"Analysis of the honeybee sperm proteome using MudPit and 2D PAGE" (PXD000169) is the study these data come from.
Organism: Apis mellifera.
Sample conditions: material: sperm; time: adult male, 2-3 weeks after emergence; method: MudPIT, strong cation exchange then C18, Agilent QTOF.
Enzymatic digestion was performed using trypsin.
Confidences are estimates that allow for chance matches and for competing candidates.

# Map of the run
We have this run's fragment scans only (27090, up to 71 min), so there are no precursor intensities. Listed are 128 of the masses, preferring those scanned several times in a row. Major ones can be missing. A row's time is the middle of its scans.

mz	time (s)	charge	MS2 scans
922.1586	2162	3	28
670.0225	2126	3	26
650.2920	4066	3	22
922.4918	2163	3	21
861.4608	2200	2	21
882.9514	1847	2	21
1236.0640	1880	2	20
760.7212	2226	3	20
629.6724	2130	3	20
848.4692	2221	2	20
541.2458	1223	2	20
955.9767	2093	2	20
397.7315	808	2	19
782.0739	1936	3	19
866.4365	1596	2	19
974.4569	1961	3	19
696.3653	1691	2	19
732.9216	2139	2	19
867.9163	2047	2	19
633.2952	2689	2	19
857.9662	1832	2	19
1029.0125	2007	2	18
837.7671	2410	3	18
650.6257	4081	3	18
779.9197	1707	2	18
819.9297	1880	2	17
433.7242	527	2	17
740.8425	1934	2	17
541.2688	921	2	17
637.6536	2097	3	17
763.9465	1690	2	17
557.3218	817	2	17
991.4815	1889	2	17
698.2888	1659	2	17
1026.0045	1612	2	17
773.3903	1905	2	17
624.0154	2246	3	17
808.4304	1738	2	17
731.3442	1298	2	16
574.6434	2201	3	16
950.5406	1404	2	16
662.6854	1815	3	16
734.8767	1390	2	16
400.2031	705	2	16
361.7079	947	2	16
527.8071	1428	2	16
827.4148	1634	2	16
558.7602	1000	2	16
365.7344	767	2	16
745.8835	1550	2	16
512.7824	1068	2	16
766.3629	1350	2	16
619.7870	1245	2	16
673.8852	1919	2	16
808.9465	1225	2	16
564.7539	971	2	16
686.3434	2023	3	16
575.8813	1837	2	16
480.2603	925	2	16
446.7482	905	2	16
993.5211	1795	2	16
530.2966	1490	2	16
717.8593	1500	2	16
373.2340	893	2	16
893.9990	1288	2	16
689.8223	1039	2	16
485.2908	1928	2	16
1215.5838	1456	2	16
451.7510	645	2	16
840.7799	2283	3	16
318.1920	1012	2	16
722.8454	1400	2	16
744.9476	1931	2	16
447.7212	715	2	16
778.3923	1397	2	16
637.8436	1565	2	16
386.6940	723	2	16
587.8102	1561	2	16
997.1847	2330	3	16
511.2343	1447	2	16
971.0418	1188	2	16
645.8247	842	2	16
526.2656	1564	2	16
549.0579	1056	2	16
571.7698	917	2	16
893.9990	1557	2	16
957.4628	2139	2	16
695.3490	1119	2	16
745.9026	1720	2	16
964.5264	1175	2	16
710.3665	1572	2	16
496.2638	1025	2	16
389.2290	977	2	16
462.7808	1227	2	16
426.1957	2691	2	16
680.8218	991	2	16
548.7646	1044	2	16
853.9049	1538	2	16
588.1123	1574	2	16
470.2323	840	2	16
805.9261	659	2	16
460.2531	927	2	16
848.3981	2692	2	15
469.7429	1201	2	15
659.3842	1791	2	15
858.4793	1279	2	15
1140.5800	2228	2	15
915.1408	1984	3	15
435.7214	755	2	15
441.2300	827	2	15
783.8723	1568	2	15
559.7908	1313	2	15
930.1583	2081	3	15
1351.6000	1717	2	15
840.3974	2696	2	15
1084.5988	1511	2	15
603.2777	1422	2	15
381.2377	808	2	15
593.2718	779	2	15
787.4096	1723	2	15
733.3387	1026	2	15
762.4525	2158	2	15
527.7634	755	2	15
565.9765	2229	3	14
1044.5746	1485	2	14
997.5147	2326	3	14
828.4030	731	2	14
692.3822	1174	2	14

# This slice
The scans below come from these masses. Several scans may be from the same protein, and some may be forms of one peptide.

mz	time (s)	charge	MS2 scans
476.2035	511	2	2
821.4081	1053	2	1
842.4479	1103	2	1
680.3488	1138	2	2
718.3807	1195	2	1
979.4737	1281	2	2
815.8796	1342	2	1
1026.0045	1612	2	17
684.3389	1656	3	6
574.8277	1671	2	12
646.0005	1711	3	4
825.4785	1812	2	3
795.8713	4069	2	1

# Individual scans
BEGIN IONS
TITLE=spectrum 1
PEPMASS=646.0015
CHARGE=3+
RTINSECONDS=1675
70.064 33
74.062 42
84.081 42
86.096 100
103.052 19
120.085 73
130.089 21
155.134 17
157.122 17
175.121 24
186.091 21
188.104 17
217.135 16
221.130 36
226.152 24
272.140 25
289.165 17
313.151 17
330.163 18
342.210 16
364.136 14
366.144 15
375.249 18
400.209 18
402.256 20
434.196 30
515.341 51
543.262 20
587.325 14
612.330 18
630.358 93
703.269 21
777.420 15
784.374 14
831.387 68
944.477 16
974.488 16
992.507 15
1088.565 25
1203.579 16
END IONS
Matched peaks: 175.12 = y1, 289.17 = y2, 402.26 = y3, 515.34 = y4, 630.36 = y5, 777.42 = y6, 992.51 = y8, 226.15 = b2, 587.33 = b5, 831.39 = b7, 944.48 = b8, 272.14 = y2-NH3, 612.33 = y5-H2O, 974.49 = y8-H2O, 1088.57 = y9-NH3, 1203.58 = y10-NH3, 342.21 = int. DIL, 70.06 = P immonium, 74.06 = T immonium, 84.08 = K-NH3 immonium, 86.10 = L/I immonium
Matches: {"KPFDVEDLNTFDILNR": "near certain, 99%"}
Source protein: MICOS complex subunit MIC60 (408548, A0A7M7LQI1)

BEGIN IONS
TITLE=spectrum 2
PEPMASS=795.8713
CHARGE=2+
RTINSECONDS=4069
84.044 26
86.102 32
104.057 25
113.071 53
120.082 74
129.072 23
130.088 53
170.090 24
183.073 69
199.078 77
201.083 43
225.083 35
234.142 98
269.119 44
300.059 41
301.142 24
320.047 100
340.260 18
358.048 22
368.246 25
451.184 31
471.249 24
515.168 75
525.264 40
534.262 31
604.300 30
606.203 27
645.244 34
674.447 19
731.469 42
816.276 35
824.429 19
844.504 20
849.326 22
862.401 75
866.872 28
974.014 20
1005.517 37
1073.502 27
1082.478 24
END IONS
Matched peaks: no assignments
Matches: unknown

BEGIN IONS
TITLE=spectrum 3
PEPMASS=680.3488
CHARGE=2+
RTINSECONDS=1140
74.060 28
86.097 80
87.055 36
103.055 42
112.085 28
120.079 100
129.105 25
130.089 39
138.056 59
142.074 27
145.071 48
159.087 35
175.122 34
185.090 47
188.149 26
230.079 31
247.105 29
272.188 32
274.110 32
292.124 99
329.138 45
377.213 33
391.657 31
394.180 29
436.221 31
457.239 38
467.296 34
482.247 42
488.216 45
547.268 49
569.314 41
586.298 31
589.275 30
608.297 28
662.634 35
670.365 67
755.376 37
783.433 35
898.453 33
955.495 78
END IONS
Matched peaks: 175.12 = y1, 569.31 = y5, 670.37 = y6, 783.43 = y7, 898.45 = y8, 955.50 = y9, 292.12 = b3, 274.11 = b3-H2O, 74.06 = T immonium, 86.10 = L/I immonium, 112.09 = R-NH3 immonium, 120.08 = F immonium
Matches: {"SGFIGDLTIGSHR": "near certain, 99%"}
Source protein: Uncharacterized protein LOC100577527 (100577527, A0A7M7GE53)

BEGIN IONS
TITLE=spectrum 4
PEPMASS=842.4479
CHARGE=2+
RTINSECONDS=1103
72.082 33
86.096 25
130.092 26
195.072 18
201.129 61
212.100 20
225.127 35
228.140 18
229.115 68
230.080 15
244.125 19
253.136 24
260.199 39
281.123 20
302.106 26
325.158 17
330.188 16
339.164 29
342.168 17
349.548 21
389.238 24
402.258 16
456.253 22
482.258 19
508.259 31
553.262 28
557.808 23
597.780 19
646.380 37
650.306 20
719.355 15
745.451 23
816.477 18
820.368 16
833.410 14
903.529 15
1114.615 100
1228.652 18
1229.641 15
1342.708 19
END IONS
Matched peaks: 260.20 = y2, 389.24 = y3, 646.38 = y6, 745.45 = y7, 816.48 = y8, 903.53 = y9, 1114.62 = y11, 557.81 = y11^2, 1228.65 = y12, 1342.71 = y13, 229.12 = b2, 456.25 = b4, 553.26 = b5-NH3, 650.31 = b6-NH3, 201.13 = a2, 212.10 = int. NP, 228.14 = int. LN, 72.08 = V immonium, 86.10 = L/I immonium, 1229.64 = y12 M+1
Matches: {"VELNNPNSAVGSLELK": "near certain, 99%"}
Source protein: Uncharacterized protein LOC100577527 (100577527, A0A7M7GE53)

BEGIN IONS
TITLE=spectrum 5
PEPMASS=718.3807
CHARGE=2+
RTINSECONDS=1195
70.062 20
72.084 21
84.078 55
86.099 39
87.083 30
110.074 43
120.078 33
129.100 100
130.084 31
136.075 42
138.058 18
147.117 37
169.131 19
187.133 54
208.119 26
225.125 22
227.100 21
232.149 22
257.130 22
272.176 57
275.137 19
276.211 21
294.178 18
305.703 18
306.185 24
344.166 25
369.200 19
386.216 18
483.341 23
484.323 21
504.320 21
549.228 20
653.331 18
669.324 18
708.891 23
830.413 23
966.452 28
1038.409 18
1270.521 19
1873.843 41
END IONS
Matched peaks: no assignments
Matches: no confident match

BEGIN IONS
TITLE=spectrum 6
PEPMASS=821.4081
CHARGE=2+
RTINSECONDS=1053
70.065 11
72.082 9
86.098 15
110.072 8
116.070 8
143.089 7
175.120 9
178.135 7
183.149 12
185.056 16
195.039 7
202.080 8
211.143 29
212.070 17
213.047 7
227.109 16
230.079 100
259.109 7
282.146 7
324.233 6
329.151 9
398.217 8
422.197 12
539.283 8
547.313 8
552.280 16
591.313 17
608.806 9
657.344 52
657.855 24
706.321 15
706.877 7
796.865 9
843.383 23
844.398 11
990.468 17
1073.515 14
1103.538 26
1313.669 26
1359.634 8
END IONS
Matched peaks: 175.12 = y1, 591.31 = y5, 706.32 = y6, 843.38 = y7, 422.20 = y7^2, 990.47 = y8, 1103.54 = y9, 552.28 = y9^2, 608.81 = y10^2, 1313.67 = y11, 657.34 = y11^2, 706.88 = y12^2, 230.08 = b2, 329.15 = b3, 539.28 = b5, 212.07 = b2-H2O, 213.05 = b2-NH3, 202.08 = a2, 183.15 = int. PI-CO, 211.14 = int. PI, 398.22 = int. IFH, 70.07 = P immonium, 72.08 = V immonium, 86.10 = L/I immonium, 110.07 = H immonium, 657.86 = y11^2 M+1, 844.40 = y7 M+1
Matches: {"DNVPIIFHDSTIDR": "near certain, 99%"}
Source protein: Glycerophosphodiester phosphodiesterase 1 isoform X1 (LOC726389, A0A7M7IP28)

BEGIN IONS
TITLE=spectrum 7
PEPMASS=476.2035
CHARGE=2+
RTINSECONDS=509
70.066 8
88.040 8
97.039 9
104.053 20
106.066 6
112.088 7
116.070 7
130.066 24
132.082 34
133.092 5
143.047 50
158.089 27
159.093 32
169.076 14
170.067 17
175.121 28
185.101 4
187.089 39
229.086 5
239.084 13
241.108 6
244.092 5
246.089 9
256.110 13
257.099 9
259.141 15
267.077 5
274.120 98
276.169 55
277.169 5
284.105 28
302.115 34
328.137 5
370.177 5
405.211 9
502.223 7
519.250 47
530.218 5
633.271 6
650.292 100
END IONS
Matched peaks: 175.12 = y1, 276.17 = y2, 405.21 = y3, 519.25 = y4, 650.29 = y5, 302.12 = b2, 158.09 = y1-NH3, 259.14 = y2-NH3, 502.22 = y4-NH3, 633.27 = y5-NH3, 284.11 = b2-H2O, 88.04 = a1, 274.12 = a2, 244.09 = int. NE, 246.09 = int. MN, 104.05 = M immonium, 112.09 = R-NH3 immonium, 159.09 = W immonium, 277.17 = y2 M+1
Matches: {"DWMNETR": "near certain, 99%"}
Source protein: MICOS complex subunit MIC60 (408548, A0A7M7LQI1)

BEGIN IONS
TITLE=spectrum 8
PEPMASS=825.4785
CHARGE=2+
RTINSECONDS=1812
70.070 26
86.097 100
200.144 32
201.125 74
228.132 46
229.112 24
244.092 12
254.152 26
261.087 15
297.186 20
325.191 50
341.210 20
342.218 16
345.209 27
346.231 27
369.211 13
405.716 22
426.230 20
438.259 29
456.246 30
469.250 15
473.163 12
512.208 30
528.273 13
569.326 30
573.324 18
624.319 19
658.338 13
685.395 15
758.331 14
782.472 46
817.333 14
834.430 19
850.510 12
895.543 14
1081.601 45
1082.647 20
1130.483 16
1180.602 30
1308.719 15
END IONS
Matched peaks: 345.21 = y3, 685.40 = y6, 782.47 = y7, 895.54 = y8, 1081.60 = y10, 1308.72 = y12, 229.11 = b2, 456.25 = b4, 569.33 = b5, 201.13 = a2, 341.21 = int. IIN, 426.23 = int. NLPT, 438.26 = int. IPLN, 86.10 = L/I immonium
Matches: {"DIINIGEIPLNLPTK": "near certain, 99%"}
Source protein: Cilia- and flagella-associated protein 47 isoform X1 (LOC551908, A0A7M7MUL1)

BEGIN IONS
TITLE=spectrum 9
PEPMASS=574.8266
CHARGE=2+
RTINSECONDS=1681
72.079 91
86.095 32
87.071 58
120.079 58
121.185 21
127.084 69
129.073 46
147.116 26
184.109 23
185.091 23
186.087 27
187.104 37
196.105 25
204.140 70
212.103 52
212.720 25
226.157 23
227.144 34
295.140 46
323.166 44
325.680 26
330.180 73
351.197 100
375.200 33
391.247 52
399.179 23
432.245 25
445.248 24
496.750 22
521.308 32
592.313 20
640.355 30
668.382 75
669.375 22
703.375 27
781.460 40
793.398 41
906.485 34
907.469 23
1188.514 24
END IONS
Matched peaks: 147.12 = y1, 204.14 = y2, 351.20 = y3, 521.31 = y5, 668.38 = y6, 781.46 = y7, 391.25 = y7^2, 187.10 = y2-NH3, 226.16 = a3, 184.11 = int. PN-CO, 212.10 = int. PN, 375.20 = int. NLF, 72.08 = V immonium, 86.10 = L/I immonium, 120.08 = F immonium, 669.38 = y6 M+1
Matches: {"VGPNLFGIFGK": "near certain, 99%"}
Source protein: Cytochrome c, testis-specific-like (724543, A0A7M7FYZ8)

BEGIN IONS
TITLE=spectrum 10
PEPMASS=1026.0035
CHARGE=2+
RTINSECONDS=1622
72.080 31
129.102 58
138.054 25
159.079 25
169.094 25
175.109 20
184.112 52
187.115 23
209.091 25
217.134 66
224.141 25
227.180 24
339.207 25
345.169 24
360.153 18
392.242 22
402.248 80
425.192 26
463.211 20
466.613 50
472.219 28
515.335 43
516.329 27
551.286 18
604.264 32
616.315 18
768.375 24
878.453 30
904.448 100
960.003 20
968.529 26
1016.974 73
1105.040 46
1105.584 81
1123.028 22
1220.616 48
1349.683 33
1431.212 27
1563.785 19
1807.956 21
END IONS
Matched peaks: 402.25 = y3, 515.34 = y4, 878.45 = y7, 1105.58 = y9, 1220.62 = y10, 1349.68 = y11, 1563.79 = y13, 1807.96 = y15, 904.45 = y15^2, 968.53 = y16^2, 960.00 = y16-NH3^2, 1016.97 = precursor-H2O^2, 227.18 = int. IL, 360.15 = int. PFD, 72.08 = V immonium, 516.33 = y4 M+1
Matches: {"DKPFDVEDLNTFDILNR": "near certain, 99%"}
Source protein: MICOS complex subunit MIC60 (408548, A0A7M7LQI1)

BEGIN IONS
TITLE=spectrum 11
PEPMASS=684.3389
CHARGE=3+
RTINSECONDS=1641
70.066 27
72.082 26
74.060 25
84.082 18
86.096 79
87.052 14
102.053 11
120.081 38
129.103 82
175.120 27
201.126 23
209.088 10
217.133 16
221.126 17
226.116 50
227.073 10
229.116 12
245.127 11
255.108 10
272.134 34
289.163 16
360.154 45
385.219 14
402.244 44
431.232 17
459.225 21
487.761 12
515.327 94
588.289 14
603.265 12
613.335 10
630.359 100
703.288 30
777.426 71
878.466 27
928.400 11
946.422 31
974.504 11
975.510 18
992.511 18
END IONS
The same neutral mass as scan 10, at another charge and at about the same time. The peaks in common include scan 10's y3, y4 and y7.
Matched peaks: 175.12 = y1, 289.16 = y2, 402.24 = y3, 515.33 = y4, 630.36 = y5, 777.43 = y6, 878.47 = y7, 992.51 = y8, 603.27 = b5, 946.42 = b8, 272.13 = y2-NH3, 385.22 = y3-NH3, 613.34 = y5-NH3, 431.23 = y7-NH3^2, 974.50 = y8-H2O, 975.51 = y8-NH3, 487.76 = y8-H2O^2, 226.12 = b2-H2O, 928.40 = b8-H2O, 201.13 = int. VE-CO, 217.13 = int. PF-CO, 229.12 = int. VE, 245.13 = int. PF, 360.15 = int. PFD, 459.23 = int. PFDV, 703.29 = int. PFDVED, 70.07 = P immonium, 72.08 = V immonium, 74.06 = T immonium, 84.08 = K-NH3 immonium, 86.10 = L/I immonium, 87.05 = N immonium, 102.05 = E immonium, 120.08 = F immonium
Matches: {"DKPFDVEDLNTFDILNR": "near certain, 99%"}
Source protein: MICOS complex subunit MIC60 (408548, A0A7M7LQI1)

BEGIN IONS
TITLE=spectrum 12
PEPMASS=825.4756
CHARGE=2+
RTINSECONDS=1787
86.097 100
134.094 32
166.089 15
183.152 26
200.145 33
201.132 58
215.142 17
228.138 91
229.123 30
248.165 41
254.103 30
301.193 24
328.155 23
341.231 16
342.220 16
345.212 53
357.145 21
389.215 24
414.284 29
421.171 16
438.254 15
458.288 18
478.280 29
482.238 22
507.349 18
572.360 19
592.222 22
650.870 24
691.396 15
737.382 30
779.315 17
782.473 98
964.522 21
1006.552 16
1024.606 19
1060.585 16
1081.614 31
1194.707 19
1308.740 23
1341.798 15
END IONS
The same precursor as scan 8 and at about the same time. The peaks in common include that scan's y3, y7, y10 and y12.
Matched peaks: 248.17 = y2, 345.21 = y3, 458.29 = y4, 572.36 = y5, 782.47 = y7, 1024.61 = y9, 1081.61 = y10, 1194.71 = y11, 1308.74 = y12, 229.12 = b2, 737.38 = b7-H2O, 1060.59 = b10-H2O, 228.14 = int. IN, 86.10 = L/I immonium
Matches: {"DIINIGEIPLNLPTK": "near certain, 99%"}
Source protein: Cilia- and flagella-associated protein 47 isoform X1 (LOC551908, A0A7M7MUL1)

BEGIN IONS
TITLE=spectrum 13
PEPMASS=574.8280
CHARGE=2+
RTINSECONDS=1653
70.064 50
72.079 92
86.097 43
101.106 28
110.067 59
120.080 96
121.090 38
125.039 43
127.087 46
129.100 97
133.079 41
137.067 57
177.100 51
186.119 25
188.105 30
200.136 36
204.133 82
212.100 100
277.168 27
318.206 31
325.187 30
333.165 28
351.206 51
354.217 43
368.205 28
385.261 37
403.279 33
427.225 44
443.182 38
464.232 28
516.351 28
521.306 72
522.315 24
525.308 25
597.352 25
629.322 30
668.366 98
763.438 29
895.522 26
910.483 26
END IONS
Same precursor as scan 9 and at about the same time. Shared peaks include that scan's y2, y3, y5 and y6.
Matched peaks: 204.13 = y2, 351.21 = y3, 521.31 = y5, 668.37 = y6, 895.52 = y8, 525.31 = y10^2, 368.21 = b4, 464.23 = b5-NH3, 129.10 = a2, 212.10 = int. PN, 325.19 = int. PNL, 70.06 = P immonium, 72.08 = V immonium, 86.10 = L/I immonium, 101.11 = K immonium, 120.08 = F immonium, 522.32 = y5 M+1
Matches: {"VGPNLFGIFGK": "near certain, 99%"}
Source protein: Cytochrome c, testis-specific-like (724543, A0A7M7FYZ8)

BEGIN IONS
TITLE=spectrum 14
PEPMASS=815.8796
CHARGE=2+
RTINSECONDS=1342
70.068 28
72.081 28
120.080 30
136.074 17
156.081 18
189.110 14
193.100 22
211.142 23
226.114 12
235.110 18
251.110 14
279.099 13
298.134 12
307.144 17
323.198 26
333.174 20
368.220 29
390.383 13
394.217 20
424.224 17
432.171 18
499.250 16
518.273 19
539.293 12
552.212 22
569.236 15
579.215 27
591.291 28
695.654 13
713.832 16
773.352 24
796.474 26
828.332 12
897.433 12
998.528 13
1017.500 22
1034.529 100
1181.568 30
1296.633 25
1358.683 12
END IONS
Matched peaks: 1034.53 = y9, 1181.57 = y10, 591.29 = y10^2, 1296.63 = y11, 1017.50 = y9-NH3, 579.22 = b6-H2O, 70.07 = P immonium, 120.08 = F immonium, 136.07 = Y immonium
Matches: {"GGGYDFPENSLTAFR": "toss-up, 60%", "other": "toss-up, 40%"}
Source protein: Glycerophosphodiester phosphodiesterase 1 isoform X1 (LOC726389, A0A7M7IP28), if the peptide is right

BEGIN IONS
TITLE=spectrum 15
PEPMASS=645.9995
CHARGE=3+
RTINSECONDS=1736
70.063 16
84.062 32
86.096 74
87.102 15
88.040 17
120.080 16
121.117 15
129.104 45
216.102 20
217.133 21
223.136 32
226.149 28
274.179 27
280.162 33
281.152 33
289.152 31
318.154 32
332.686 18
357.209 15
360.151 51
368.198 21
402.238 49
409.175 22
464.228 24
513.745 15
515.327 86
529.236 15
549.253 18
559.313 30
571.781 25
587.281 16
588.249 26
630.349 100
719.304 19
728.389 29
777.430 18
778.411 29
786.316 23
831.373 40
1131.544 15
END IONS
The same precursor as scan 1. Shared peaks include that scan's b2, b7, y5 and y6.
Matched peaks: 289.15 = y2, 402.24 = y3, 515.33 = y4, 630.35 = y5, 777.43 = y6, 226.15 = b2, 831.37 = b7, 464.23 = b8-NH3^2, 571.78 = b10-NH3^2, 360.15 = int. PFD, 588.25 = int. PFDVE, 70.06 = P immonium, 86.10 = L/I immonium, 88.04 = D immonium, 120.08 = F immonium, 87.10 = L/I immonium M+1
Matches: {"KPFDVEDLNTFDILNR": "very likely, 90%"}
Source protein: MICOS complex subunit MIC60 (408548, A0A7M7LQI1)

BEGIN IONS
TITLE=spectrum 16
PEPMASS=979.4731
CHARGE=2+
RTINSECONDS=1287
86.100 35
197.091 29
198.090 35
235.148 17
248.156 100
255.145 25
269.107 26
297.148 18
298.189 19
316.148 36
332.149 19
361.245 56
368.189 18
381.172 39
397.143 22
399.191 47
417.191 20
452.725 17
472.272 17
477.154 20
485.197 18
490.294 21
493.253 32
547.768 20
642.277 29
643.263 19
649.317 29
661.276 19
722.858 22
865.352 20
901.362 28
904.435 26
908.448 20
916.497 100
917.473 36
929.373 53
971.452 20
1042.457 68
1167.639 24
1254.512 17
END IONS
Matched peaks: no assignments
Matches: unassigned

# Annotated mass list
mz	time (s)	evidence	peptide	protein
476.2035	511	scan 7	DWMNETR	MICOS complex subunit MIC60 (A0A7M7LQI1)
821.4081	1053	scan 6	DNVPIIFHDSTIDR	Glycerophosphodiester phosphodiesterase 1 isoform X1 (A0A7M7IP28)
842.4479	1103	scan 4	VELNNPNSAVGSLELK	Uncharacterized protein LOC100577527 (A0A7M7GE53)
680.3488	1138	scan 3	SGFIGDLTIGSHR	Uncharacterized protein LOC100577527 (A0A7M7GE53)
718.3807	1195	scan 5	unknown	-
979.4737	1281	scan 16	unknown	-
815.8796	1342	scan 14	GGGYDFPENSLTAFR (uncertain)	Glycerophosphodiester phosphodiesterase 1 isoform X1 (A0A7M7IP28), if the peptide is right
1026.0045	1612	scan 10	DKPFDVEDLNTFDILNR	MICOS complex subunit MIC60 (A0A7M7LQI1)
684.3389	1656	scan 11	DKPFDVEDLNTFDILNR	MICOS complex subunit MIC60 (A0A7M7LQI1)
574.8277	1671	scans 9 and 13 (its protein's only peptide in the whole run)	VGPNLFGIFGK	Cytochrome c, testis-specific-like (A0A7M7FYZ8) (rests on one peptide)
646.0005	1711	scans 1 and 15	KPFDVEDLNTFDILNR	MICOS complex subunit MIC60 (A0A7M7LQI1)
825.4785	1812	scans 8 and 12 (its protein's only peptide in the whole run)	DIINIGEIPLNLPTK	Cilia- and flagella-associated protein 47 isoform X1 (A0A7M7MUL1) (rests on one peptide)
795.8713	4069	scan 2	unknown	-

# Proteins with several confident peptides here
- Scans 1, 7, 10, 11 and 15: 3 peptides of MICOS complex subunit MIC60 (408548, A0A7M7LQI1). These scans cover residues 667-683 and 713-719 of its 854 residues.
- Scans 3 and 4: 2 peptides of Uncharacterized protein LOC100577527 (100577527, A0A7M7GE53). These scans cover residues 52-64 and 74-89 of its 145 residues.